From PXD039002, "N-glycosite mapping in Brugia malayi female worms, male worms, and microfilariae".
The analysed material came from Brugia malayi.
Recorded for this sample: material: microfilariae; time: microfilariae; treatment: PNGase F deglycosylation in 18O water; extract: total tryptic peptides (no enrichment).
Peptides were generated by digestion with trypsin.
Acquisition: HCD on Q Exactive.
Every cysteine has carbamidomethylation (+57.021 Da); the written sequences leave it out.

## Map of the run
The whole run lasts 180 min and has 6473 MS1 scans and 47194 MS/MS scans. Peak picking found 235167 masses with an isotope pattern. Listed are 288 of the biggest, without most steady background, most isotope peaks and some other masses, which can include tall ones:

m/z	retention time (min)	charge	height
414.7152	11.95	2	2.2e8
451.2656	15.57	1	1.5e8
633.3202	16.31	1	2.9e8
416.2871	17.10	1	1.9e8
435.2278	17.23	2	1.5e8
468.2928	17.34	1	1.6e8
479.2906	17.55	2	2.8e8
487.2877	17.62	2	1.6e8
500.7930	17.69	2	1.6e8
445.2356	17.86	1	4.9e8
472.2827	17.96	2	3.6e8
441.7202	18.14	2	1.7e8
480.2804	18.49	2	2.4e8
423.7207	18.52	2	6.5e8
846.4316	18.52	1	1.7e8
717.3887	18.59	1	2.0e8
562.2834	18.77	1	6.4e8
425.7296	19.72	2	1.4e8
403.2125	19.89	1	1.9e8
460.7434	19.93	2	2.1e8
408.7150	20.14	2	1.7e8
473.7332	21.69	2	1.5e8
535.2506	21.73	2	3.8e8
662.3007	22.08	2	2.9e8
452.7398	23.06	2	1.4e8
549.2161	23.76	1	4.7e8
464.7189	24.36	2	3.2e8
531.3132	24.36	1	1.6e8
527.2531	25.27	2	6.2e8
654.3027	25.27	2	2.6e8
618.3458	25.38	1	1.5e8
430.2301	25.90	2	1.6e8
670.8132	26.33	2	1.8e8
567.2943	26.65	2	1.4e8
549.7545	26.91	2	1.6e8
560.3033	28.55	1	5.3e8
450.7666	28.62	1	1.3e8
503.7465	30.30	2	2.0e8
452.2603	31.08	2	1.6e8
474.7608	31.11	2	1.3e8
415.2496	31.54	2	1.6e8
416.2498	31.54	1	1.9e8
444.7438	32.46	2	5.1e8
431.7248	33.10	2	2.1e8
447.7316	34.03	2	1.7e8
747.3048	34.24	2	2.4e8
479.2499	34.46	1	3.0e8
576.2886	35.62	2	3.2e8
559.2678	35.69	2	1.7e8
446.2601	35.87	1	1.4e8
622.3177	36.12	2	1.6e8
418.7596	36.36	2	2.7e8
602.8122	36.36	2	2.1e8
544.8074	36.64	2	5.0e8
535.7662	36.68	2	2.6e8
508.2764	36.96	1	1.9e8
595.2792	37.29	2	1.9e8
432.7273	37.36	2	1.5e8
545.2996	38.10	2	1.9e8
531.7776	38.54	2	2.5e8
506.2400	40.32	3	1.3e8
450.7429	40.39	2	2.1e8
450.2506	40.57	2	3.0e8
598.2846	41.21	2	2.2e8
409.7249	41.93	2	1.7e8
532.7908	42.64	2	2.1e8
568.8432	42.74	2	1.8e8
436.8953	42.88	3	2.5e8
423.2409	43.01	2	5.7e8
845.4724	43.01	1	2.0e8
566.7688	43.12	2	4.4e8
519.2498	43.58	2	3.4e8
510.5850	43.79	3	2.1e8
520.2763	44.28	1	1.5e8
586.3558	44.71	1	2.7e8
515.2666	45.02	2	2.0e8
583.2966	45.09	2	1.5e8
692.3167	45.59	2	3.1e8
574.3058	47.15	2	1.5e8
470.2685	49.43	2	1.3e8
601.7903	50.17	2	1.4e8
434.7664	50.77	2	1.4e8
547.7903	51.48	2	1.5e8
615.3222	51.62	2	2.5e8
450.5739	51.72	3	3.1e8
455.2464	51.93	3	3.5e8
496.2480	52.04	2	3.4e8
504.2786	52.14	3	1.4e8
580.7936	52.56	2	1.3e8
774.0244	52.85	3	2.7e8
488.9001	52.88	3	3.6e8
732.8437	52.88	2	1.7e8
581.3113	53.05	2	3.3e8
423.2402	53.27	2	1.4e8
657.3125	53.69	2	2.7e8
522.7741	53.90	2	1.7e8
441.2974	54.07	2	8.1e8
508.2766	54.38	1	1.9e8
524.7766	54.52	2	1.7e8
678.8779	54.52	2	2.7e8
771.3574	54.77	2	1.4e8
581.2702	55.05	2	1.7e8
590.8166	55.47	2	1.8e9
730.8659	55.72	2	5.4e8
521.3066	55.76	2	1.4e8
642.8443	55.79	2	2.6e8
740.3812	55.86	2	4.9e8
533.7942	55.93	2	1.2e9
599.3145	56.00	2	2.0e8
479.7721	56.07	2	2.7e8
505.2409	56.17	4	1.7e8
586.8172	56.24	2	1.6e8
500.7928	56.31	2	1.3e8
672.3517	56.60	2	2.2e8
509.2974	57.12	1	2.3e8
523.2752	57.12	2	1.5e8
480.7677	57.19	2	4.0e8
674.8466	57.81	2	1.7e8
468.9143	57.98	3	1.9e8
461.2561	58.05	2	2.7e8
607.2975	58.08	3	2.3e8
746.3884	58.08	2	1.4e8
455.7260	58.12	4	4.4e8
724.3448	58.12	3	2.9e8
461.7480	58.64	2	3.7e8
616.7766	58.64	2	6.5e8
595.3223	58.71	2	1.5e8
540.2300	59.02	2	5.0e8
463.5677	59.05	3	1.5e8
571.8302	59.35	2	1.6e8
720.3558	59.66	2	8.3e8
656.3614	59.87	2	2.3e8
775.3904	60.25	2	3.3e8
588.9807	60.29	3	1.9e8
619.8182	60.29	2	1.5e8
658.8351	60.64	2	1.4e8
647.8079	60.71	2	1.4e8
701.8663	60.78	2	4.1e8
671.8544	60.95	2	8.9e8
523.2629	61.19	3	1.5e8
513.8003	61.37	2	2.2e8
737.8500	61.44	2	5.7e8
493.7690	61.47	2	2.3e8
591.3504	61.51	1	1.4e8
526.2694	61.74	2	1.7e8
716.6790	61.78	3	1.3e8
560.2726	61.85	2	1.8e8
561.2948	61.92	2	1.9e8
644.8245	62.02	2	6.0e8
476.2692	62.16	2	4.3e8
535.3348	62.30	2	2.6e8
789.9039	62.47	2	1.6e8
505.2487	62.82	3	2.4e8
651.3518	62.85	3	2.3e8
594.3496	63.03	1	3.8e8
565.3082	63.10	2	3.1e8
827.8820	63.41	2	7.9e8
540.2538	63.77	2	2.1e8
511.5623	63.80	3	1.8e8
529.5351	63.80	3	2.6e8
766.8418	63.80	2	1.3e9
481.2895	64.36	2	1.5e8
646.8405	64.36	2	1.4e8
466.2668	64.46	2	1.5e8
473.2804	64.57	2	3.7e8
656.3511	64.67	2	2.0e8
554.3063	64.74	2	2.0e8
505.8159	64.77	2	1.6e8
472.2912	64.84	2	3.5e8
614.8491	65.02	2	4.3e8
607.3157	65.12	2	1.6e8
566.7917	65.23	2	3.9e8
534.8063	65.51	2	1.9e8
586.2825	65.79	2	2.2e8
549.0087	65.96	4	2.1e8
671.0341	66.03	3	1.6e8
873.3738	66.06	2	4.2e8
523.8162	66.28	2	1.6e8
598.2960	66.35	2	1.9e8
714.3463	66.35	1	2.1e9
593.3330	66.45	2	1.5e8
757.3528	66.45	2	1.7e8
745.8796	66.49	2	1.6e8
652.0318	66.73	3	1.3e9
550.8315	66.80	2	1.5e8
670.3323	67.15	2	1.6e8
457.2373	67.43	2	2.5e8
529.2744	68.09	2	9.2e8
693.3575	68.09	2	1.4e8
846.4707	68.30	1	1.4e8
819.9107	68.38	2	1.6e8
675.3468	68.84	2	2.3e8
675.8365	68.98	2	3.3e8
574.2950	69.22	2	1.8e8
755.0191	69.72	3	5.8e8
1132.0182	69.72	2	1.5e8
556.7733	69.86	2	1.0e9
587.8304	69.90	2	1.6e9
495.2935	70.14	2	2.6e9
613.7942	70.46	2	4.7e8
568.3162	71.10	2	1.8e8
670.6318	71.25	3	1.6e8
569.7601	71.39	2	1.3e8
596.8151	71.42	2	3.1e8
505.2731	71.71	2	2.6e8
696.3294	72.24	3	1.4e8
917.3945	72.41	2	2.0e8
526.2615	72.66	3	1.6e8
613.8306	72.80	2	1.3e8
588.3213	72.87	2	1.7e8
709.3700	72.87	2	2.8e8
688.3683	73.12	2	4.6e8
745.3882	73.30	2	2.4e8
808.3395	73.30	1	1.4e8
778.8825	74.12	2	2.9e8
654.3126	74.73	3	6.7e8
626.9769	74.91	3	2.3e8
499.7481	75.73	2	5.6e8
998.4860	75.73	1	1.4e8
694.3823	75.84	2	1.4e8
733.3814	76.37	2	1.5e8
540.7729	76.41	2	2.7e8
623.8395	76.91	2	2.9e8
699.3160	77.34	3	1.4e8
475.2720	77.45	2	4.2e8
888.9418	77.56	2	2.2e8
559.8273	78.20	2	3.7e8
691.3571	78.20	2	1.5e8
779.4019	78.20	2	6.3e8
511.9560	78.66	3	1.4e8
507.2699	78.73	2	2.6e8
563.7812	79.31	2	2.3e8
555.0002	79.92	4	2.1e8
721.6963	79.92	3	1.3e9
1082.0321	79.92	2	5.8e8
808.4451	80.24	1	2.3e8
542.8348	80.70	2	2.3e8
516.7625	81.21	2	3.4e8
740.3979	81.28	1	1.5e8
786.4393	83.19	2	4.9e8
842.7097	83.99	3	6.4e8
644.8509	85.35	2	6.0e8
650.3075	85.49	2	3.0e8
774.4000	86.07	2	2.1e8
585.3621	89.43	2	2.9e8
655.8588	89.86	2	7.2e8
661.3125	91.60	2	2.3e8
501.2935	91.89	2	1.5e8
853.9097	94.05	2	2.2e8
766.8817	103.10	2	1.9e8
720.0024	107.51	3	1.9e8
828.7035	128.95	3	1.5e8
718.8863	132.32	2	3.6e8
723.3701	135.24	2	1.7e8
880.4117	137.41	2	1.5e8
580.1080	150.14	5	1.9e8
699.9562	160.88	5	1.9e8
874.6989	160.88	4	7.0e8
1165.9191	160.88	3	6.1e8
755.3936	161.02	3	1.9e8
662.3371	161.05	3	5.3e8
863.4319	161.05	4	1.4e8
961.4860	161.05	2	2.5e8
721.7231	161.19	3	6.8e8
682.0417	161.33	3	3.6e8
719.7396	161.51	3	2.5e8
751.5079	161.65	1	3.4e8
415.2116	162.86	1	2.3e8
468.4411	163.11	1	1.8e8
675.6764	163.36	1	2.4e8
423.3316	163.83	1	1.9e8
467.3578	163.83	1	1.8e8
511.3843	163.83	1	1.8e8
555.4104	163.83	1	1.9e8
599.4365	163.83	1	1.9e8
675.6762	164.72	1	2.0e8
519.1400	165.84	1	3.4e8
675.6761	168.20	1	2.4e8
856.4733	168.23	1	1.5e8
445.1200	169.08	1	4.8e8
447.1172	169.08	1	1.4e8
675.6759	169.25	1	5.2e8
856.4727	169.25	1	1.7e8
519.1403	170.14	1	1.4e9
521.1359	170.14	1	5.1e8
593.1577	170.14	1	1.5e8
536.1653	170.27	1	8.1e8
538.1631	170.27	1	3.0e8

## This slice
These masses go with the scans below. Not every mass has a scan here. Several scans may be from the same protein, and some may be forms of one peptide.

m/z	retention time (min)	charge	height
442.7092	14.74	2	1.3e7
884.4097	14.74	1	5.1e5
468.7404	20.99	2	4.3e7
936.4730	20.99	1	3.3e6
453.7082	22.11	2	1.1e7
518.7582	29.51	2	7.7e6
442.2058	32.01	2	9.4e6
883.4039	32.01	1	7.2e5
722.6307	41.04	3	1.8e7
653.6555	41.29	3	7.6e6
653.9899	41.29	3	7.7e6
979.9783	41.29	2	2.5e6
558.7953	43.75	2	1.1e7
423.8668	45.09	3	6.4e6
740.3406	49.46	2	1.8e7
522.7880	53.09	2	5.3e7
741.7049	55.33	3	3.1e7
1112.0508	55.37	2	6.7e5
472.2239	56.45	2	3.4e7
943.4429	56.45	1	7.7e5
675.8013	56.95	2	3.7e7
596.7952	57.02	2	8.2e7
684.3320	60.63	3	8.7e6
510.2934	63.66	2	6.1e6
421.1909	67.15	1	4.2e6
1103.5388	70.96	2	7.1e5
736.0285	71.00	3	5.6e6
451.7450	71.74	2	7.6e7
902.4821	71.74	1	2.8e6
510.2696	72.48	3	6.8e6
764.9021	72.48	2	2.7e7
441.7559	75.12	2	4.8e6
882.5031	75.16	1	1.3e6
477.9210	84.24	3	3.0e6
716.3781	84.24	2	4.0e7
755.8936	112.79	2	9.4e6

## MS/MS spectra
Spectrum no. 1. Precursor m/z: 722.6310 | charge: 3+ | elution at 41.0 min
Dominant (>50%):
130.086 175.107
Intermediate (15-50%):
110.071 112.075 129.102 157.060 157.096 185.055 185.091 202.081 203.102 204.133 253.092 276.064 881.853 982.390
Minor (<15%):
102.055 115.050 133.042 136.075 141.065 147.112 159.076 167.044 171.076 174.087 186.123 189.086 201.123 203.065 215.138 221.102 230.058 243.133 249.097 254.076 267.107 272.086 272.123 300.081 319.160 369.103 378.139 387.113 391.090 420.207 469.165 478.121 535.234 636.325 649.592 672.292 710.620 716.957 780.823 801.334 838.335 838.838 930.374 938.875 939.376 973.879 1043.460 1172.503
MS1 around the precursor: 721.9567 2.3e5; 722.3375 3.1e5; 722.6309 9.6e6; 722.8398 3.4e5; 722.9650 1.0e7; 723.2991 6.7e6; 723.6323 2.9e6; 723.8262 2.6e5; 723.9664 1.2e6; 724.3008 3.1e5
Proposed peptide: TTSNSDCDIEIEEHDTDGK [0.99]
From: BMA-LMN-1, isoform c (Bma-lmn-1, A0A1I9G628)
Peak identities: immonium E at 102.055, immonium H at 110.071, y1-H2O at 129.102, y1-NH3 at 130.086, immonium C(cam) at 133.042, y1 at 147.112, internal-TS-H2O at 171.076, internal-SN-CO at 174.087, a2 at 175.107, internal-SD-H2O at 185.055, b2-H2O at 185.091, y2-H2O at 186.123, internal-TS at 189.086, internal-SN at 202.081, internal-SD at 203.065, b2 at 203.102, y2 at 204.133, internal-IE-CO at 215.138, internal-IE at 243.133, internal-EH-H2O at 249.097, internal-HD at 253.092, internal-EH at 267.107, b3-H2O at 272.123, internal-DC at 276.064, y3 at 319.160, internal-DCD at 391.090, y4 at 420.207, internal-HDTD at 469.165, internal-SDCD at 478.121, y5 at 535.234, y6 at 672.292, precursor-NH3+++ at 716.957, y13++ at 780.823, y7 at 801.334, y14++ at 838.335, y14++ M+1 at 838.838, y15++ at 881.853, y8 at 930.374, y16++ at 938.875, y16++ M+1 at 939.376, y17-NH3++ at 973.879, y17++ at 982.390, y9 at 1043.460, y10 at 1172.503

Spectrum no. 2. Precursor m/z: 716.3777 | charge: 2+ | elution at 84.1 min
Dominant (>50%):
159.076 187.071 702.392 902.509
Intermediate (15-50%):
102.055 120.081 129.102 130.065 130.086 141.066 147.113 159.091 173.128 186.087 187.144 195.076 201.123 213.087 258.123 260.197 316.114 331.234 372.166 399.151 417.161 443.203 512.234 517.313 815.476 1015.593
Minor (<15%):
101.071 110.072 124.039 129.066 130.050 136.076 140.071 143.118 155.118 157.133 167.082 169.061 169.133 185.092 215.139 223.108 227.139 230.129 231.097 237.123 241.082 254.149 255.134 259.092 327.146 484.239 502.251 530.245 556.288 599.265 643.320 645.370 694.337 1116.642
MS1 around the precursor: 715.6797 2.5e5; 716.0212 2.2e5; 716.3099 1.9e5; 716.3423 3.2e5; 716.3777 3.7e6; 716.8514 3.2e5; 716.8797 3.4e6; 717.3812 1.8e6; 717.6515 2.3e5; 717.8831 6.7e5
Proposed peptide: GEETISIGQWAIK [0.99]
From: BMA-LMN-1, isoform c (Bma-lmn-1, A0A1I9G628)
Peak identities: immonium Q at 101.071, immonium E at 102.055, y1-H2O at 129.102, y1-NH3 at 130.086, y1 at 147.113, a2 at 159.076, immonium W at 159.091, b2-H2O at 169.061, internal-IS-CO at 173.128, internal-GQ at 186.087, b2 at 187.071, internal-TI-CO at 187.144, internal-IS at 201.123, internal-ET-H2O at 213.087, internal-TI at 215.139, internal-WA-CO at 230.129, internal-ET at 231.097, internal-EE-H2O at 241.082, internal-WA at 258.123, internal-EE at 259.092, y2 at 260.197, b3 at 316.114, y3 at 331.234, internal-GQW at 372.166, b4-H2O at 399.151, b4 at 417.161, internal-GQWA at 443.203, a5 at 502.251, b5-H2O at 512.234, y4 at 517.313, b5 at 530.245, b6-H2O at 599.265, y5 at 645.370, y6 at 702.392, y7 at 815.476, y8 at 902.509, y9 at 1015.593, y10 at 1116.642

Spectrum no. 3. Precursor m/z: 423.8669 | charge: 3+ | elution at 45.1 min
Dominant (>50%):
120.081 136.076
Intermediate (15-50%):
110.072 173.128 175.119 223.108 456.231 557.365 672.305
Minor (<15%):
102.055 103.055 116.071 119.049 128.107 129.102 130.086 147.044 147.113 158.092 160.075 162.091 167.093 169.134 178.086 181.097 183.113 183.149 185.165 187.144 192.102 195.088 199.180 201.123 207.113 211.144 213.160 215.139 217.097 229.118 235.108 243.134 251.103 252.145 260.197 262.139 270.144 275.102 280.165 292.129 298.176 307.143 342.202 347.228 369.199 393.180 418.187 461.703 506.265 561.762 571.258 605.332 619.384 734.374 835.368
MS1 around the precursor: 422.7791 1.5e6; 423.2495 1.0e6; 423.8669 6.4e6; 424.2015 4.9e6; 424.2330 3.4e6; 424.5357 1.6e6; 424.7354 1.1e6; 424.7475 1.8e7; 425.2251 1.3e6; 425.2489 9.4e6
Proposed peptide: FSLSYTDSGHR [0.99]
From: BMA-LMN-1, isoform c (Bma-lmn-1, A0A1I9G628)
Peak identities: immonium H at 110.072, immonium F at 120.081, immonium Y at 136.076, y1-NH3 at 158.092, internal-GH-CO at 167.093, internal-SL-CO at 173.128, y1 at 175.119, internal-SL-H2O at 183.113, internal-GH at 195.088, internal-SL at 201.123, a2 at 207.113, b2-H2O at 217.097, internal-SY-CO at 223.108, b2 at 235.108, internal-SY at 251.103, y3 at 369.199, y7++ at 418.187, y4 at 456.231, y8++ at 461.703, y10++ at 561.762, y5 at 571.258, y6 at 672.305, y7 at 835.368

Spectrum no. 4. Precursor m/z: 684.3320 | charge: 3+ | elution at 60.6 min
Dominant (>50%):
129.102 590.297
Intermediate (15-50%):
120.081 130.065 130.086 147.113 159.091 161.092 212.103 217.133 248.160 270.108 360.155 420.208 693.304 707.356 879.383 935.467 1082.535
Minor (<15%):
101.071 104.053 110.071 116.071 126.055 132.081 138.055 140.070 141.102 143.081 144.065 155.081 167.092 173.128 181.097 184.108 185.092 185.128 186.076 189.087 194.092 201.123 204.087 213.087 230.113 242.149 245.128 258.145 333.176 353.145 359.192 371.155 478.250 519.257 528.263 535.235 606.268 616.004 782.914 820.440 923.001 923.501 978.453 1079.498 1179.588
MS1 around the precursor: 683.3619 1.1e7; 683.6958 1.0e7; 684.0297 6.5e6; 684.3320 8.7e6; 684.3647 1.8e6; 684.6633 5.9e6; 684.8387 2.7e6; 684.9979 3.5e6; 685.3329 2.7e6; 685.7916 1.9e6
Proposed peptide: QTMKPGDTITVWSADSGEK [0.99]
From: BMA-LMN-1, isoform c (Bma-lmn-1, A0A1I9G628)
Peak identities: a1 at 101.071, immonium M at 104.053, y1-H2O at 129.102, y1-NH3 at 130.086, y1 at 147.113, immonium W at 159.091, y3++ at 167.092, b2-H2O at 212.103, b2-NH3 at 213.087, b2 at 230.113, b4++ at 245.128, y2-H2O at 258.145, internal-PGD at 270.108, y3 at 333.176, internal-PGDT at 371.155, y4 at 420.208, b10-H2O++ at 528.263, y5 at 535.235, y6 at 606.268, y7 at 693.304, y8 at 879.383, y9 at 978.453, y10 at 1079.498

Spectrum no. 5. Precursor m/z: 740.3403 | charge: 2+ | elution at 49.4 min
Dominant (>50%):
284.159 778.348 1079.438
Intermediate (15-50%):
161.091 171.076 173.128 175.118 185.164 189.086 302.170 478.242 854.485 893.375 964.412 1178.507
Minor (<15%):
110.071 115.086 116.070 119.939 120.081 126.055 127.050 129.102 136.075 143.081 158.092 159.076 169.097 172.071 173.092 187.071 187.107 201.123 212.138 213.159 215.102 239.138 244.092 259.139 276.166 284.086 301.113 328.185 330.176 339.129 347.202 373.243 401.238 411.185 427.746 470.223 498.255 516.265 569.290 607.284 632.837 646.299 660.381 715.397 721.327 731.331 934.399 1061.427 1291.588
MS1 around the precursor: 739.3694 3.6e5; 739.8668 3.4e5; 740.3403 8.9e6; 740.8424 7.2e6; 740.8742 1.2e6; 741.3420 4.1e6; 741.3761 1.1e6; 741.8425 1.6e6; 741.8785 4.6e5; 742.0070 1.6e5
Proposed peptide: TSLVDADGNEMATR [0.99]
From: BMA-LMN-1, isoform c (Bma-lmn-1, A0A1I9G628)
Peak identities: y1-NH3 at 158.092, internal-DA-CO at 159.076, a2 at 161.091, b2-H2O at 171.076, internal-GN at 172.071, internal-AT at 173.092, internal-SL-CO at 173.128, y1 at 175.118, internal-LV-CO at 185.164, internal-DA at 187.071, internal-VD-CO at 187.107, b2 at 189.086, internal-SL at 201.123, internal-LV at 213.159, internal-VD at 215.102, internal-NE at 244.092, y2-NH3 at 259.139, y2 at 276.166, b3-H2O at 284.159, internal-GNE at 301.113, b3 at 302.170, internal-LVD at 328.185, y3-NH3 at 330.176, y3 at 347.202, a4 at 373.243, b4 at 401.238, y4 at 478.242, b5-H2O at 498.255, b5 at 516.265, b6-H2O at 569.290, y5 at 607.284, y12++ at 646.299, y6 at 721.327, precursor-H2O++ at 731.331, y7 at 778.348, y8 at 893.375, y9 at 964.412, y10-H2O at 1061.427, y10 at 1079.438, y11 at 1178.507, y12 at 1291.588

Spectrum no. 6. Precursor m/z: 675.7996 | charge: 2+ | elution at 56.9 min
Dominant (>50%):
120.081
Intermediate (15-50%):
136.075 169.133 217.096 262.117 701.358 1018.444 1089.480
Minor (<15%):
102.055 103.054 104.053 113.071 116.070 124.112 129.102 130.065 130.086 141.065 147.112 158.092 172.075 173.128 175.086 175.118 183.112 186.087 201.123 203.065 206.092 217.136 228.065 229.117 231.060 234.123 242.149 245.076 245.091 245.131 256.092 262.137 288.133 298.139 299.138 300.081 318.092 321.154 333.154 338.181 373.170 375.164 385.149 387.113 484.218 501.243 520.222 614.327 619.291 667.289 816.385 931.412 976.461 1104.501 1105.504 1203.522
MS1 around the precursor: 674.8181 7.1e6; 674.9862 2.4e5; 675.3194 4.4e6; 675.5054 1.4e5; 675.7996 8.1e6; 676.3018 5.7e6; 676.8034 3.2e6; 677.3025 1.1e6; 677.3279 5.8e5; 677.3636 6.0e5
Proposed peptide: FNASDDSLYYR [0.99]
From: BMA-LMN-1, isoform c (Bma-lmn-1, A0A1I9G628)
Peak identities: immonium F at 120.081, immonium Y at 136.075, y1-NH3 at 158.092, internal-SL-CO at 173.128, y1 at 175.118, internal-SL-H2O at 183.112, internal-NA at 186.087, internal-SL at 201.123, internal-SD at 203.065, internal-DD at 231.060, a2 at 234.123, b2-NH3 at 245.091, b2 at 262.117, internal-SDD-H2O at 300.081, internal-SDD at 318.092, y2-NH3 at 321.154, b3 at 333.154, y2 at 338.181, y3-NH3 at 484.218, y3 at 501.243, y4 at 614.327, precursor-NH3++ at 667.289, y5 at 701.358, y6 at 816.385, y7 at 931.412, y8 at 1018.444, y9 at 1089.480, y10 at 1203.522

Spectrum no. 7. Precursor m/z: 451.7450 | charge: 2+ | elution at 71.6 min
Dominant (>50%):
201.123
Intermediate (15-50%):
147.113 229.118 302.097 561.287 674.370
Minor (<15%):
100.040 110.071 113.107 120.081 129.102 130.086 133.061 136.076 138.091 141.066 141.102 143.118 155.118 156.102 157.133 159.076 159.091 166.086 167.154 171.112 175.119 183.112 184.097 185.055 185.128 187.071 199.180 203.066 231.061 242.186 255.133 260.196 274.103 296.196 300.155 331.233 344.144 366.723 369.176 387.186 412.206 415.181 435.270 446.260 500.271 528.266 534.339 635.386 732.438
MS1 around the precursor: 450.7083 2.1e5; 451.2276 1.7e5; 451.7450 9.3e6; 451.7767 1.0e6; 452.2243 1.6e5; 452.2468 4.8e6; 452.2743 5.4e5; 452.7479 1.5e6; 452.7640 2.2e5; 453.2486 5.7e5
Proposed peptide: DLIDDALK [0.99]
From: BMA-LMN-1, isoform c (Bma-lmn-1, A0A1I9G628)
Peak identities: y1-H2O at 129.102, y1-NH3 at 130.086, y1 at 147.113, internal-AL-CO at 157.133, internal-DA-CO at 159.076, internal-AL at 185.128, internal-DA at 187.071, a2 at 201.123, internal-DD-CO at 203.066, b2 at 229.118, internal-DD at 231.061, y2-H2O at 242.186, y2 at 260.196, internal-DAL at 300.155, internal-DDA at 302.097, y3 at 331.233, internal-IDD at 344.144, internal-IDDA at 415.181, y4 at 446.260, y5 at 561.287, y6 at 674.370

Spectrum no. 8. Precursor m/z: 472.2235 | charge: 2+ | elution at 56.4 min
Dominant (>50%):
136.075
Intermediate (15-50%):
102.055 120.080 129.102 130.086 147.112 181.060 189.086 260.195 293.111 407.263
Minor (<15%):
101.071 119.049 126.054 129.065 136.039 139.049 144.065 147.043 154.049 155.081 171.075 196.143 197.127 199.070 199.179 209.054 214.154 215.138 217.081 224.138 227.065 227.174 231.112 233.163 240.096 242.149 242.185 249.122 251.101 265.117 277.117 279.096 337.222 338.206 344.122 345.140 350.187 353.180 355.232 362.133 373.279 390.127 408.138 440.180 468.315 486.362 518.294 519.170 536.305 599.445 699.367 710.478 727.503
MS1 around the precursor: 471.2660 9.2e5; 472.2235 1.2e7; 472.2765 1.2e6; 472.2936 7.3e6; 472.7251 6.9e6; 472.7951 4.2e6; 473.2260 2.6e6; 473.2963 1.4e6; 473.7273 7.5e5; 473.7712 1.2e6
Proposed peptide: EDYEFLK [0.99]
From: BMA-LMN-1, isoform c (Bma-lmn-1, A0A1I9G628)
Peak identities: a1 at 102.055, immonium F at 120.080, y1-H2O at 129.102, y1-NH3 at 130.086, immonium Y at 136.075, y1 at 147.112, a2 at 217.081, b2-H2O at 227.065, y2-H2O at 242.185, internal-EF-CO at 249.122, internal-DY-CO at 251.101, y2 at 260.195, internal-YE-CO at 265.117, internal-EF at 277.117, internal-DY at 279.096, internal-YE at 293.111, y5++ at 350.187, b3-H2O at 390.127, y3 at 407.263, b3 at 408.138, internal-YEF at 440.180, y4-H2O at 518.294, b4-H2O at 519.170, y4 at 536.305, y5 at 699.367

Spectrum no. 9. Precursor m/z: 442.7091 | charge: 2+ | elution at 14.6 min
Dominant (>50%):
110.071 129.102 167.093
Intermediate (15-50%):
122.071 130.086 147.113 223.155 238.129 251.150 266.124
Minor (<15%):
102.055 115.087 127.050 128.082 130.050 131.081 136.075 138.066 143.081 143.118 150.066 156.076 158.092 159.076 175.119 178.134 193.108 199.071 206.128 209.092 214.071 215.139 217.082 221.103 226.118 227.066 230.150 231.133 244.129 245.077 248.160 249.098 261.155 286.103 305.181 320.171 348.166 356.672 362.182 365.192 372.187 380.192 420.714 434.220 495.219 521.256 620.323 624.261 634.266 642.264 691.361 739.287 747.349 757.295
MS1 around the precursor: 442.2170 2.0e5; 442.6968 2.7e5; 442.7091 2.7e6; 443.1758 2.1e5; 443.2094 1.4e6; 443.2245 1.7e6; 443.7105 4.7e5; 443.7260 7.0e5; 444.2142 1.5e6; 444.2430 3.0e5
Proposed peptide: HLEDENK [0.99]
From: BMA-LMN-1, isoform c (Bma-lmn-1, A0A1I9G628)
Peak identities: immonium E at 102.055, immonium H at 110.071, y1-H2O at 129.102, y1-NH3 at 130.086, y1 at 147.113, a2 at 223.155, y2-NH3 at 244.129, b2 at 251.150, y2 at 261.155, b3-H2O at 362.182, y3-H2O at 372.187, b3 at 380.192, b4 at 495.219, b5 at 624.261, y5 at 634.266, y6 at 747.349

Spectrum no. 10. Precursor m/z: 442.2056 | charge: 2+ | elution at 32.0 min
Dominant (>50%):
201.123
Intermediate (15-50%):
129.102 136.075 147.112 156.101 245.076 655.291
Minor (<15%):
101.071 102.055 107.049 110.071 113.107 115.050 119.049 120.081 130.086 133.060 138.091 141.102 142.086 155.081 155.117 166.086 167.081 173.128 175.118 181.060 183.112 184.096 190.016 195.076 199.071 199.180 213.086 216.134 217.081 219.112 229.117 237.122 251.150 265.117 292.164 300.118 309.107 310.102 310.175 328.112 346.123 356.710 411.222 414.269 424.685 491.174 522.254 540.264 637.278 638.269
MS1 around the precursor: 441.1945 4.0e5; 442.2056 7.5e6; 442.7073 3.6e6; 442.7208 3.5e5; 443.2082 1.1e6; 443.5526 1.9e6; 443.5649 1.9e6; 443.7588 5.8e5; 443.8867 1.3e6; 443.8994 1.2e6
Proposed peptide: DIDETYK [0.98]
From: BMA-LMN-1, isoform c (Bma-lmn-1, A0A1I9G628)
Peak identities: immonium E at 102.055, y1-H2O at 129.102, y1-NH3 at 130.086, immonium Y at 136.075, y1 at 147.112, a2 at 201.123, internal-DE-CO at 217.081, b2 at 229.117, internal-TY-CO at 237.122, internal-DE at 245.076, internal-TY at 265.117, y2-H2O at 292.164, y2 at 310.175, internal-DET-H2O at 328.112, internal-DET at 346.123, y3 at 411.222, y4-H2O at 522.254, y4 at 540.264, y5-H2O at 637.278, y5-NH3 at 638.269, y5 at 655.291

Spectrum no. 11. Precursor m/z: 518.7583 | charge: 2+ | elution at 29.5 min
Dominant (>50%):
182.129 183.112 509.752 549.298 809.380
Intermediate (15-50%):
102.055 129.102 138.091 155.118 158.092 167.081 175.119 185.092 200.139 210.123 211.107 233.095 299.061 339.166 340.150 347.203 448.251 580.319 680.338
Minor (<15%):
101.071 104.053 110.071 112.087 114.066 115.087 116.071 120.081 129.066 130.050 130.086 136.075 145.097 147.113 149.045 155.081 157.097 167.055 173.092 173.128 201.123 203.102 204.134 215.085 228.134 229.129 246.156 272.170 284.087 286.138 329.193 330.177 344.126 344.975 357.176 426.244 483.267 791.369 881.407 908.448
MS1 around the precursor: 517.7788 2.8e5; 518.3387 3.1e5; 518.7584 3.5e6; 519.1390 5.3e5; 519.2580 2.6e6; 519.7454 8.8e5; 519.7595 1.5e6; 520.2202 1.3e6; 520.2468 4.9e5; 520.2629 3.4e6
Proposed peptide: QVEMTTTAR [0.99]
From: BMA-LMN-1, isoform c (Bma-lmn-1, A0A1I9G628)
Peak identities: a1 at 101.071, immonium E at 102.055, immonium M at 104.053, immonium R-NH3 at 112.087, internal-TA-CO at 145.097, internal-TA-H2O at 155.081, y1-NH3 at 158.092, internal-TA at 173.092, y1 at 175.119, internal-TT-H2O at 185.092, a2 at 200.139, internal-TT at 203.102, b2-H2O at 210.123, b2-NH3 at 211.107, internal-MT-H2O at 215.085, b2 at 228.134, y2-NH3 at 229.129, internal-MT at 233.095, y2 at 246.156, y3-H2O at 329.193, y3-NH3 at 330.177, b3-H2O at 339.166, b3-NH3 at 340.150, y3 at 347.203, b3 at 357.176, y4 at 448.251, precursor-H2O++ at 509.752, y5 at 549.298, y6 at 680.338, y7 at 809.380, y8 at 908.448

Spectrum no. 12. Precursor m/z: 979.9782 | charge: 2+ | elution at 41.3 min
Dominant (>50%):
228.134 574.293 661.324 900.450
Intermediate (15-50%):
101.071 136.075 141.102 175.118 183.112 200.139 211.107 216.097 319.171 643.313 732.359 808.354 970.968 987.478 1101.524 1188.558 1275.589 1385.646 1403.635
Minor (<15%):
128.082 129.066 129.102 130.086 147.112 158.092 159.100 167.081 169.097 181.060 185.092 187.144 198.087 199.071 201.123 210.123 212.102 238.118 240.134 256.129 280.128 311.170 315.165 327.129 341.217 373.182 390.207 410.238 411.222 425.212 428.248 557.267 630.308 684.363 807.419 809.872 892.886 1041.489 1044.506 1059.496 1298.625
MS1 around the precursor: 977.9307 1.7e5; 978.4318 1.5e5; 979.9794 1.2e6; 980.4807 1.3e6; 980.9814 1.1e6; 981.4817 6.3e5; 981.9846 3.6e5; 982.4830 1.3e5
Proposed peptide: LNISQQSSGGSPAASPSAGSR [0.99]
From: BMA-LMN-1, isoform c (Bma-lmn-1, A0A1I9G628)
Peak identities: immonium Q at 101.071, internal-AG at 129.066, internal-PA-CO at 141.102, y1-NH3 at 158.092, internal-SP-H2O at 167.081, internal-PA at 169.097, y1 at 175.118, internal-IS-H2O at 183.112, internal-SP at 185.092, internal-SQ-H2O at 198.087, a2 at 200.139, internal-IS at 201.123, b2-H2O at 210.123, b2-NH3 at 211.107, internal-SQ at 216.097, b2 at 228.134, internal-SPA-H2O at 238.118, internal-PAA at 240.134, internal-SPA at 256.129, internal-NIS at 315.165, y3 at 319.171, b3 at 341.217, y4-NH3 at 373.182, y4 at 390.207, b4-H2O at 410.238, b4-NH3 at 411.222, b4 at 428.248, y6-NH3 at 557.267, y6 at 574.293, y7-H2O at 643.313, y7 at 661.324, b6 at 684.363, y8 at 732.359, y18++ at 809.872, y10 at 900.450, precursor-H2O++ at 970.968, y11 at 987.478, b11-H2O at 1041.489, y12 at 1044.506, b11 at 1059.496, y13 at 1101.524, y14 at 1188.558, y15 at 1275.589, b14 at 1298.625, b15 at 1385.646, y16 at 1403.635

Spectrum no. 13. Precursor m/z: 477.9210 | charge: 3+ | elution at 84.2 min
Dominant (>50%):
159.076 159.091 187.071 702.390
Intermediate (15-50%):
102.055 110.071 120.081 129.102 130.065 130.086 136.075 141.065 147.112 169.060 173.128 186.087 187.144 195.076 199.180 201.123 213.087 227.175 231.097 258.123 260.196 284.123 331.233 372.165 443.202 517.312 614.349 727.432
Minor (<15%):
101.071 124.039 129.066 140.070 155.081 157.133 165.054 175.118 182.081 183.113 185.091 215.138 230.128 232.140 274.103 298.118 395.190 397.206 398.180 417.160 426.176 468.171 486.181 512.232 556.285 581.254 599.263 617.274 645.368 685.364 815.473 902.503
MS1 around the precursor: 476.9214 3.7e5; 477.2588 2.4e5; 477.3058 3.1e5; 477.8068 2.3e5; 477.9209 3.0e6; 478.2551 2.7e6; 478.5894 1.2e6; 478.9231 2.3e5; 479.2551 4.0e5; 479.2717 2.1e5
Same neutral mass as scan 2, in a different charge state and at about the same time. The peaks in common include that scan's y1, y2, y3, y4, y5, y6, y7 and y8.
Proposed peptide: GEETISIGQWAIK [0.99]
From: BMA-LMN-1, isoform c (Bma-lmn-1, A0A1I9G628)
Peak identities: immonium Q at 101.071, immonium E at 102.055, y1-H2O at 129.102, y1-NH3 at 130.086, y1 at 147.112, a2 at 159.076, immonium W at 159.091, b2-H2O at 169.060, internal-IS-CO at 173.128, internal-IS-H2O at 183.113, internal-GQ at 186.087, b2 at 187.071, internal-TI-CO at 187.144, internal-IS at 201.123, internal-ET-H2O at 213.087, internal-TI at 215.138, internal-WA-CO at 230.128, internal-ET at 231.097, internal-WA at 258.123, y2 at 260.196, y3 at 331.233, internal-GQW at 372.165, b4 at 417.160, internal-GQWA at 443.202, b5-H2O at 512.232, y4 at 517.312, b6-H2O at 599.263, b6 at 617.274, y5 at 645.368, y6-NH3 at 685.364, y6 at 702.390, y7 at 815.473, y8 at 902.503

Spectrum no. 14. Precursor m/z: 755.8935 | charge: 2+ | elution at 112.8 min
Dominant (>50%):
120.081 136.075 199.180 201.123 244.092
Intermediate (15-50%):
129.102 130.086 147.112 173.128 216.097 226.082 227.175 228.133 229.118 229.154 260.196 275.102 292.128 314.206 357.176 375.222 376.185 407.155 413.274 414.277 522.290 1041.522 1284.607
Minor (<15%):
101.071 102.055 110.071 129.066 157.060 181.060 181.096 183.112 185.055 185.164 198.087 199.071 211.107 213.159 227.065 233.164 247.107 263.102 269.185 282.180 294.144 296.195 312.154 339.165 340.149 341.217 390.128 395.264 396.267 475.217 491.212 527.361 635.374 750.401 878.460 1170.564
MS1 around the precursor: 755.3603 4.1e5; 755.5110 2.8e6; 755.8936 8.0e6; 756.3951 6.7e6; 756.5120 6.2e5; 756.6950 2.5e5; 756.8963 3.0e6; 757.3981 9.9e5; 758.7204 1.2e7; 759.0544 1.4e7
Proposed peptide: LLNEYQDLFDLK [0.99]
From: BMA-LMN-1, isoform c (Bma-lmn-1, A0A1I9G628)
Peak identities: immonium Q at 101.071, immonium E at 102.055, immonium F at 120.081, y1-H2O at 129.102, y1-NH3 at 130.086, immonium Y at 136.075, y1 at 147.112, a2 at 199.180, b2 at 227.175, y2 at 260.196, internal-LNE-H2O at 339.165, b3 at 341.217, internal-LNE at 357.176, y3 at 375.222, internal-DLF at 376.185, internal-NEY at 407.155, internal-DLFD at 491.212, y4 at 522.290, y5 at 635.374, y6 at 750.401, y7 at 878.460, y8 at 1041.522, y9 at 1170.564, y10 at 1284.607

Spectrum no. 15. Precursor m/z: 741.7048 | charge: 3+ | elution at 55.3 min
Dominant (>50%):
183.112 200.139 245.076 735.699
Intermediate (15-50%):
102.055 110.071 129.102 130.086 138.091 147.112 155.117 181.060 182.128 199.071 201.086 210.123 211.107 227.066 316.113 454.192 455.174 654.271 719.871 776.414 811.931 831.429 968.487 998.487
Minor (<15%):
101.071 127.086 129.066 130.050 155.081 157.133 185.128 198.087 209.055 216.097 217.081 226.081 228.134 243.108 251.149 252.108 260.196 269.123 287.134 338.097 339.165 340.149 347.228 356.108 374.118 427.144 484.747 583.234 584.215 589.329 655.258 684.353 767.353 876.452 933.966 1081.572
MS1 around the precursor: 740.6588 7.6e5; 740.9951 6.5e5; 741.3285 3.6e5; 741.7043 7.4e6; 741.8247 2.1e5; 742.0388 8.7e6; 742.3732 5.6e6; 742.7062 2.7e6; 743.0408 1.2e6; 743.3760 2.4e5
Proposed peptide: QVEDEALANTALHNQNQSLK [0.99]
From: BMA-LMN-1, isoform c (Bma-lmn-1, A0A1I9G628)
Peak identities: a1 at 101.071, immonium E at 102.055, immonium H at 110.071, y1-H2O at 129.102, y1-NH3 at 130.086, y1 at 147.112, internal-AL-CO at 157.133, internal-AL at 185.128, internal-NT-H2O at 198.087, a2 at 200.139, internal-EA at 201.086, b2-H2O at 210.123, b2-NH3 at 211.107, internal-NT at 216.097, internal-ED-CO at 217.081, internal-ED-H2O at 227.066, b2 at 228.134, internal-NQ at 243.108, internal-ED at 245.076, internal-LH at 251.149, internal-HN at 252.108, y2 at 260.196, internal-ANT-H2O at 269.123, internal-ANT at 287.134, internal-DEA at 316.113, b3-H2O at 339.165, b3-NH3 at 340.149, y3 at 347.228, internal-EDE-H2O at 356.108, internal-EDE at 374.118, b4-H2O at 454.192, b4-NH3 at 455.174, y8++ at 484.747, b5-H2O at 583.234, b5-NH3 at 584.215, y5 at 589.329, b6-H2O at 654.271, b6-NH3 at 655.258, y12++ at 684.353, y13++ at 719.871, precursor-H2O+++ at 735.699, b7-H2O at 767.353, y14++ at 776.414, y15++ at 811.931, y7 at 831.429, y16++ at 876.452, y17++ at 933.966, y8 at 968.487, y18++ at 998.487, y9 at 1081.572

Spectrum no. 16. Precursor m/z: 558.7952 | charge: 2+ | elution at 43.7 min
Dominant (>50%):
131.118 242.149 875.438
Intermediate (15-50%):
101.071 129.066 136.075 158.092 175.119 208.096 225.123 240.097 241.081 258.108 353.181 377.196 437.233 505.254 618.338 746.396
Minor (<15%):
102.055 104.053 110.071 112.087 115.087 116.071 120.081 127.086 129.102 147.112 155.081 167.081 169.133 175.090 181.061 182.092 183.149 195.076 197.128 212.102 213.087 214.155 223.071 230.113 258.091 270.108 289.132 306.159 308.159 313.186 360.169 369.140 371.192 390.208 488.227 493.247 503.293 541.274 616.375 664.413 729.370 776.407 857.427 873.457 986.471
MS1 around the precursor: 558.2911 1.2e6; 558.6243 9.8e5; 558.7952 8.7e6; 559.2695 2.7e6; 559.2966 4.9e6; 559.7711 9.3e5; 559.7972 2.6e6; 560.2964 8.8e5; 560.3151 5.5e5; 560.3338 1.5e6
Proposed peptide: LQEQLQAMR [0.99]
From: BMA-LMN-1, isoform c (Bma-lmn-1, A0A1I9G628)
Peak identities: immonium Q at 101.071, immonium E at 102.055, immonium M at 104.053, immonium R-NH3 at 112.087, y1-NH3 at 158.092, y1 at 175.119, a2 at 214.155, b2-NH3 at 225.123, internal-QE-CO at 230.113, internal-QE-H2O at 240.097, b2 at 242.149, internal-QE at 258.108, y2-NH3 at 289.132, y2 at 306.159, internal-LQA at 313.186, b3-H2O at 353.181, y3-NH3 at 360.169, b3 at 371.192, y3 at 377.196, y4-NH3 at 488.227, y8-H2O++ at 493.247, y4 at 505.254, y5 at 618.338, y6-NH3 at 729.370, y6 at 746.396, y7-H2O at 857.427, y7 at 875.438, y8-NH3 at 986.471

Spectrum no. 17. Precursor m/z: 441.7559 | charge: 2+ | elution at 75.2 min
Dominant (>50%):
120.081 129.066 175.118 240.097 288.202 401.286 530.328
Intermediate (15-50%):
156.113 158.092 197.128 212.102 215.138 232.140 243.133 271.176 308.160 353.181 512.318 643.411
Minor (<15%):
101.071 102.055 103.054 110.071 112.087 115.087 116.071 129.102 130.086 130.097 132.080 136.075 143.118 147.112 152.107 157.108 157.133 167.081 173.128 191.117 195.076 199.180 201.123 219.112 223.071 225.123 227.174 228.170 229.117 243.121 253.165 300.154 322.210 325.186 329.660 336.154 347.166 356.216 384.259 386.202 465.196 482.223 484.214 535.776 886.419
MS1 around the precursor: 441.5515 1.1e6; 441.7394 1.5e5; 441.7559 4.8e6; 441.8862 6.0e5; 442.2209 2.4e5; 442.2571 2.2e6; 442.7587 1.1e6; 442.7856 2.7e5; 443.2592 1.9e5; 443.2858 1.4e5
Proposed peptide: (-17.03)-QQLEILR [0.99]
From: BMA-LMN-1, isoform c (Bma-lmn-1, A0A1I9G628)
Peak identities: immonium Q at 101.071, immonium E at 102.055, immonium R-NH3 at 112.087, y1-H2O at 157.108, y1-NH3 at 158.092, y1 at 175.118, internal-IL-CO at 199.180, a2 at 212.102, internal-LE-CO at 215.138, b2-NH3 at 223.071, internal-LE-H2O at 225.123, internal-IL at 227.174, b2 at 240.097, internal-LE at 243.133, y2-NH3 at 271.176, y2 at 288.202, y5++ at 322.210, a3 at 325.186, b3-NH3 at 336.154, b3 at 353.181, internal-LEI at 356.216, y3-NH3 at 384.259, y3 at 401.286, b4-NH3 at 465.196, b4 at 482.223, y4-H2O at 512.318, y4 at 530.328, y5 at 643.411

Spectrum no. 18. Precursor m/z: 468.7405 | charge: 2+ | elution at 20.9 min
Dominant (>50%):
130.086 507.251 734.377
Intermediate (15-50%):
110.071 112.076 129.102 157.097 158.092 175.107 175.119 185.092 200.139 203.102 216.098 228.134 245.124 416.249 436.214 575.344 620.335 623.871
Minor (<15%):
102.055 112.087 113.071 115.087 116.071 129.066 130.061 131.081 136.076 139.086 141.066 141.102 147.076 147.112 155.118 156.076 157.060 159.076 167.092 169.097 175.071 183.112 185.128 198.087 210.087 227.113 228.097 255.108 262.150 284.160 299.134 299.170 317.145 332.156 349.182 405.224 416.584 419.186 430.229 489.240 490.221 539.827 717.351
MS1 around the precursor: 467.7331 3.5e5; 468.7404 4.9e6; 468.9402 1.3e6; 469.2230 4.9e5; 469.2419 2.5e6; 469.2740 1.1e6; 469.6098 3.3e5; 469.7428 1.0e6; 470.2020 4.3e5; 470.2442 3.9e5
Proposed peptide: TTNLASSSR [0.99]
From: BMA-LMN-1, isoform c (Bma-lmn-1, A0A1I9G628)
Peak identities: immonium R-NH3 at 112.087, internal-AS-CO at 131.081, internal-AS-H2O at 141.066, internal-SS-CO at 147.076, internal-SS-H2O at 157.060, y1-NH3 at 158.092, internal-AS at 159.076, internal-SS at 175.071, a2 at 175.107, y1 at 175.119, b2-H2O at 185.092, internal-LA at 185.128, internal-TN-H2O at 198.087, internal-NL-CO at 200.139, b2 at 203.102, internal-TN at 216.098, internal-NL at 228.134, y2-NH3 at 245.124, y2 at 262.150, b3-H2O at 299.134, internal-NLA at 299.170, b3 at 317.145, y3-NH3 at 332.156, y3 at 349.182, y4-NH3 at 419.186, b4 at 430.229, y4 at 436.214, y5-H2O at 489.240, y5-NH3 at 490.221, y5 at 507.251, y6 at 620.335, y7-NH3 at 717.351, y7 at 734.377

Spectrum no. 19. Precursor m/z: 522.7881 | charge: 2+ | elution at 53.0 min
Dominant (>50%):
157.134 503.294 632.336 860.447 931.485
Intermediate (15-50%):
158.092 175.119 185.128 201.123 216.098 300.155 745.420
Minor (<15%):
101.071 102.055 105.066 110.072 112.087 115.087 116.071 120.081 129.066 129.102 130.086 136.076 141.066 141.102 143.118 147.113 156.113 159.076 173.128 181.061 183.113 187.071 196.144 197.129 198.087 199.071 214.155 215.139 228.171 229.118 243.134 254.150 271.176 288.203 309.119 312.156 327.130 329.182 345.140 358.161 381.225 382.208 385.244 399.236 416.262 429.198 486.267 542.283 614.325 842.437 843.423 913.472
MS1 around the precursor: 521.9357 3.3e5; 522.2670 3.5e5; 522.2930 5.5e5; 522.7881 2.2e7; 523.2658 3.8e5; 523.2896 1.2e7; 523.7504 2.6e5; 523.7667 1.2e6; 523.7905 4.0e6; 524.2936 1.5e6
Proposed peptide: IADLESQLR [0.99]
From: BMA-LMN-1, isoform c (Bma-lmn-1, A0A1I9G628)
Peak identities: immonium Q at 101.071, immonium E at 102.055, immonium R-NH3 at 112.087, a2 at 157.134, y1-NH3 at 158.092, internal-AD-CO at 159.076, y1 at 175.119, b2 at 185.128, internal-AD at 187.071, internal-SQ-H2O at 198.087, internal-DL-CO at 201.123, internal-LE-CO at 215.139, internal-SQ at 216.098, internal-DL at 229.118, internal-LE at 243.134, y2-NH3 at 271.176, y2 at 288.203, b3 at 300.155, internal-ESQ-H2O at 327.130, internal-SQL at 329.182, internal-ESQ at 345.140, internal-DLE at 358.161, y3-NH3 at 399.236, y3 at 416.262, internal-ADLE at 429.198, y4-NH3 at 486.267, y4 at 503.294, b5 at 542.283, y5-H2O at 614.325, y5 at 632.336, y6 at 745.420, y7-H2O at 842.437, y7-NH3 at 843.423, y7 at 860.447, y8-H2O at 913.472, y8 at 931.485

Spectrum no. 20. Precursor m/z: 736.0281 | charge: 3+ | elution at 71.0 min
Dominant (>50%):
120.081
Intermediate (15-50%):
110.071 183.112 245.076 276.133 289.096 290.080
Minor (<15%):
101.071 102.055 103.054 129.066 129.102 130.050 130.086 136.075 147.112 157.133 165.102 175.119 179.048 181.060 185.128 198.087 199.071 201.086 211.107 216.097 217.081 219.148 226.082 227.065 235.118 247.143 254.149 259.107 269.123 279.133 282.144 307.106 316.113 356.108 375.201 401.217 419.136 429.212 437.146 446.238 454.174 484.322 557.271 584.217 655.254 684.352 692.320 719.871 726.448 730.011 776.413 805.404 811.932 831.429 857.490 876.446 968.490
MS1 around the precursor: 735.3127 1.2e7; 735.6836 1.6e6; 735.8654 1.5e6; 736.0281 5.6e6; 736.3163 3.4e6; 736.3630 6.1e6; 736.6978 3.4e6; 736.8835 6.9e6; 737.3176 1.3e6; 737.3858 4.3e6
Against scan 15, the neutral mass is about 17.03 Da lighter. Recurring here: scan 15's y1, y7, y8, y12++, y13++, y14++, y15++ and y16++. Shifted by that mass: that scan's b2 to 211.107.
Proposed peptide: (-17.03)-QVEDEALANTALHNQNQSLK [0.90]
From: BMA-LMN-1, isoform c (Bma-lmn-1, A0A1I9G628)
Peak identities: immonium Q at 101.071, immonium E at 102.055, immonium H at 110.071, y1-H2O at 129.102, y1-NH3 at 130.086, y1 at 147.112, a2 at 183.112, b2 at 211.107, internal-DEA at 316.113, b5 at 584.217, b6 at 655.254, y12++ at 684.352, y13++ at 719.871, y14++ at 776.413, y15++ at 811.932, y7 at 831.429, y16++ at 876.446, y8 at 968.490

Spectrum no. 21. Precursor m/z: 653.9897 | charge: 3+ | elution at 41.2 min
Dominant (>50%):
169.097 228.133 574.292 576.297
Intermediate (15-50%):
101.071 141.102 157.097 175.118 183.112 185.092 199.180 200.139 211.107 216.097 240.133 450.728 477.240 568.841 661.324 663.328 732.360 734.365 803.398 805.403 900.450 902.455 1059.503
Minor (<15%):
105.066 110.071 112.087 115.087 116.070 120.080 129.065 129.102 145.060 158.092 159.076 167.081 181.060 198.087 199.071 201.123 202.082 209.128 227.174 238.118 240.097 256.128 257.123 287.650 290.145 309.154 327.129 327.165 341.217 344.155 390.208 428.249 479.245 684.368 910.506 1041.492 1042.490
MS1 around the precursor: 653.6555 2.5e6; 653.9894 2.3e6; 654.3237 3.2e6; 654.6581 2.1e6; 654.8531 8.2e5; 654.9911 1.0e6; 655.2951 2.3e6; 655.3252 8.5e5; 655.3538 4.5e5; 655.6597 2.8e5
Proposed peptide: LNISQQSSGGSPAASPSAGSR as its M+1 isotope [0.99]
From: BMA-LMN-1, isoform c (Bma-lmn-1, A0A1I9G628)
Peak identities: immonium Q at 101.071, immonium R-NH3 at 112.087, internal-AG at 129.065, internal-PA-CO at 141.102, internal-SG at 145.060, internal-SP-CO at 157.097, y1-NH3 at 158.092, internal-AS at 159.076, internal-SP-H2O at 167.081, internal-PA at 169.097, y1 at 175.118, internal-IS-H2O at 183.112, internal-SP at 185.092, internal-SQ-H2O at 198.087, a2 at 200.139, internal-IS at 201.123, internal-SGG at 202.082, b2-NH3 at 211.107, internal-SQ at 216.097, b2 at 228.133, internal-SPA-H2O at 238.118, internal-PAA at 240.133, internal-SPA at 256.128, internal-QQ at 257.123, y6++ at 287.650, internal-SPAA at 327.165, b3 at 341.217, internal-SQQ at 344.155, y4 at 390.208, b4 at 428.249, y10++ at 450.728, y5 at 477.240, y6 at 574.292, y7 at 661.324, b6 at 684.368, y8 at 732.360, y9 at 803.398, y10 at 900.450, b11-H2O at 1041.492, b11-H2O M+1 at 1042.490, b11 at 1059.503

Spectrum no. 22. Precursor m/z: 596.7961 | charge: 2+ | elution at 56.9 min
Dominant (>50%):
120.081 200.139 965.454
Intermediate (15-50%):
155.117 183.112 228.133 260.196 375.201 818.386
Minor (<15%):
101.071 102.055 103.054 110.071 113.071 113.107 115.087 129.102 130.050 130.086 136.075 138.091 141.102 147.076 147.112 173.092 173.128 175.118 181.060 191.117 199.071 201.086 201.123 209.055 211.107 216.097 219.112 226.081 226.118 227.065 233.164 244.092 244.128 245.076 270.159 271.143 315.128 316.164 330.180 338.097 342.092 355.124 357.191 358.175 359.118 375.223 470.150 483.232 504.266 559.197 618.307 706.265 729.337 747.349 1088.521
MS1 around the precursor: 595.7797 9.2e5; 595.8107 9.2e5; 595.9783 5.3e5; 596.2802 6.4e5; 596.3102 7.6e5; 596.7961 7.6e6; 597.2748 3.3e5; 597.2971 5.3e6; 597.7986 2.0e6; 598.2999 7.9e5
Proposed peptide: NLFAENEDLK [0.99]
From: BMA-LMN-1, isoform c (Bma-lmn-1, A0A1I9G628)
Peak identities: immonium E at 102.055, immonium F at 120.081, y1-H2O at 129.102, y1-NH3 at 130.086, y1 at 147.112, internal-AE-CO at 173.092, internal-FA-CO at 191.117, a2 at 200.139, internal-AE at 201.086, b2-NH3 at 211.107, internal-EN-CO at 216.097, internal-FA at 219.112, internal-EN-H2O at 226.081, internal-ED-H2O at 227.065, b2 at 228.133, internal-EN at 244.092, internal-ED at 245.076, y2 at 260.196, internal-AEN at 315.128, b3-H2O at 357.191, b3-NH3 at 358.175, internal-NED at 359.118, b3 at 375.201, y3 at 375.223, y8++ at 483.232, y4 at 504.266, y5 at 618.307, y6-H2O at 729.337, y6 at 747.349, y7 at 818.386, y8 at 965.454

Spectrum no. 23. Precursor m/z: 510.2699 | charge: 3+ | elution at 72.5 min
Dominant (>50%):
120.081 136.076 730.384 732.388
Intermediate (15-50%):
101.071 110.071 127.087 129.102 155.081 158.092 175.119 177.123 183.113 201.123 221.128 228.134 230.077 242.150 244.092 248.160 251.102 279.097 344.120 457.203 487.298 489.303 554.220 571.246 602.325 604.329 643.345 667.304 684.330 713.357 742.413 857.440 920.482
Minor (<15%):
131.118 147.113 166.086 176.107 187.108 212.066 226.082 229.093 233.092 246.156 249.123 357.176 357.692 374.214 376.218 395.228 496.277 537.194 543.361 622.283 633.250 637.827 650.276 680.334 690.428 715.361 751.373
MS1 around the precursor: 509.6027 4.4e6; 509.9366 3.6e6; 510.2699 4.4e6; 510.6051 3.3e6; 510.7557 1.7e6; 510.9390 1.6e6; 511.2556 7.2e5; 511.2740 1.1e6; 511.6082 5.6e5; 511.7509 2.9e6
Proposed peptide: LNNDNLIQDLQAR as its M+2 isotope [0.99]
From: BMA-LMN-1, isoform c (Bma-lmn-1, A0A1I9G628)
Peak identities: immonium Q at 101.071, y1-NH3 at 158.092, y1 at 175.119, b2 at 228.134, y2 at 246.156, internal-NND at 344.120, internal-IQD at 357.176, y3 at 374.214, b4 at 457.203, y4 at 487.298, b5-NH3 at 554.220, b5 at 571.246, y5 at 602.325, b6-NH3 at 667.304, b6 at 684.330, y6-NH3 at 713.357, y6 at 730.384

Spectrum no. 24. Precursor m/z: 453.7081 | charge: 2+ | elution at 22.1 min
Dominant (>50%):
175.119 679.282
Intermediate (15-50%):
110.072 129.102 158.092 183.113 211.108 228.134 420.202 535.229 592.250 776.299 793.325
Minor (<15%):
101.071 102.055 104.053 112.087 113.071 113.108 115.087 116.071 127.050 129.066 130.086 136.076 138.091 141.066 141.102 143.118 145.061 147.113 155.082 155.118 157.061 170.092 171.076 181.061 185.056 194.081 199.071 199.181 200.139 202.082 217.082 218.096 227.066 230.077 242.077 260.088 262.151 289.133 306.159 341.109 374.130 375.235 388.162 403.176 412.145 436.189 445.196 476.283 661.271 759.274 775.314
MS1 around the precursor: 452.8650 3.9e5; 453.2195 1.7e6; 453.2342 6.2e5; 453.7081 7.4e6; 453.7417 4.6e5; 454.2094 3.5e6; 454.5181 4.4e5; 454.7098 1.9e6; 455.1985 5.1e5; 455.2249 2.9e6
Proposed peptide: LNSGDNMR [0.99]
From: BMA-LMN-1, isoform c (Bma-lmn-1, A0A1I9G628)
Peak identities: immonium M at 104.053, immonium R-NH3 at 112.087, internal-SG-H2O at 127.050, internal-SG at 145.061, y1-NH3 at 158.092, y1 at 175.119, a2 at 200.139, internal-NS at 202.082, b2-NH3 at 211.108, b2 at 228.134, internal-DN at 230.077, internal-SGD-H2O at 242.077, internal-SGD at 260.088, y2-NH3 at 289.133, y2 at 306.159, internal-NSGD at 374.130, y7-H2O++ at 388.162, y3-NH3 at 403.176, y3 at 420.202, precursor-NH3++ at 445.196, y4 at 535.229, y5 at 592.250, y6-H2O at 661.271, y6 at 679.282, y7-H2O at 775.314, y7-NH3 at 776.299, y7 at 793.325

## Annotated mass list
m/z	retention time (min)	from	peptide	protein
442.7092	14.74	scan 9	HLEDENK	Bma-lmn-1
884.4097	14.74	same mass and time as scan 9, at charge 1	HLEDENK	Bma-lmn-1
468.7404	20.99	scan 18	TTNLASSSR	Bma-lmn-1
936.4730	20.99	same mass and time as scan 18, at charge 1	TTNLASSSR	Bma-lmn-1
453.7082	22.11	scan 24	LNSGDNMR	Bma-lmn-1
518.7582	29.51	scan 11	QVEMTTTAR	Bma-lmn-1
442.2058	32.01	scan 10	DIDETYK	Bma-lmn-1
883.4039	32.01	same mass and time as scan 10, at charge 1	DIDETYK	Bma-lmn-1
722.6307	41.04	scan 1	TTSNSDCDIEIEEHDTDGK	Bma-lmn-1
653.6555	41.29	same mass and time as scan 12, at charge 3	LNISQQSSGGSPAASPSAGSR	Bma-lmn-1
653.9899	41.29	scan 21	LNISQQSSGGSPAASPSAGSR as its M+1 isotope	Bma-lmn-1
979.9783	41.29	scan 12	LNISQQSSGGSPAASPSAGSR	Bma-lmn-1
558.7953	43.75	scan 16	LQEQLQAMR	Bma-lmn-1
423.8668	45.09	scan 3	FSLSYTDSGHR	Bma-lmn-1
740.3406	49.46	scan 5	TSLVDADGNEMATR	Bma-lmn-1
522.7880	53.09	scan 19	IADLESQLR	Bma-lmn-1
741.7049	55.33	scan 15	QVEDEALANTALHNQNQSLK	Bma-lmn-1
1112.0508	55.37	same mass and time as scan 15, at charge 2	QVEDEALANTALHNQNQSLK	Bma-lmn-1
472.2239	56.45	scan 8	EDYEFLK	Bma-lmn-1
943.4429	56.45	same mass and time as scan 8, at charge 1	EDYEFLK	Bma-lmn-1
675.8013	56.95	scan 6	FNASDDSLYYR	Bma-lmn-1
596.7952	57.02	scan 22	NLFAENEDLK	Bma-lmn-1
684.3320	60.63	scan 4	QTMKPGDTITVWSADSGEK	Bma-lmn-1
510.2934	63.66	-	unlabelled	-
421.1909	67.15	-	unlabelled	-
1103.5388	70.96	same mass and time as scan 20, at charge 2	(-17.03)-QVEDEALANTALHNQNQSLK	Bma-lmn-1
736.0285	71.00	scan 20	(-17.03)-QVEDEALANTALHNQNQSLK	Bma-lmn-1
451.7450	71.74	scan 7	DLIDDALK	Bma-lmn-1
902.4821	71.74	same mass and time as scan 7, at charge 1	DLIDDALK	Bma-lmn-1
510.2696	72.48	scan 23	LNNDNLIQDLQAR as its M+2 isotope	Bma-lmn-1
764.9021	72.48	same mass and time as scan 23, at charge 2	LNNDNLIQDLQAR as its M+2 isotope	Bma-lmn-1
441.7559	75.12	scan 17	(-17.03)-QQLEILR	Bma-lmn-1
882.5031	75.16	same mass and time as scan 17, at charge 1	(-17.03)-QQLEILR	Bma-lmn-1
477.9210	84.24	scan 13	GEETISIGQWAIK	Bma-lmn-1
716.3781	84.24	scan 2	GEETISIGQWAIK	Bma-lmn-1
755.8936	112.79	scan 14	LLNEYQDLFDLK	Bma-lmn-1

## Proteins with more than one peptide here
- Scans 1, 2, 3, 4, 5, 6, 7, 8, 9, 10, 11, 12, 13, 14, 15, 16, 17, 18, 19, 20, 21, 22, 23 and 24: 21 peptides of BMA-LMN-1, isoform c (Bma-lmn-1, A0A1I9G628). These scans cover residues 13-21, 115-122, 160-180, 182-205, 207-233, 248-256, 266-274, 287-293, 341-349, 376-387, 408-439, 447-457, 465-483, 491-503, 519-537 and 559-572 of its 598 residues.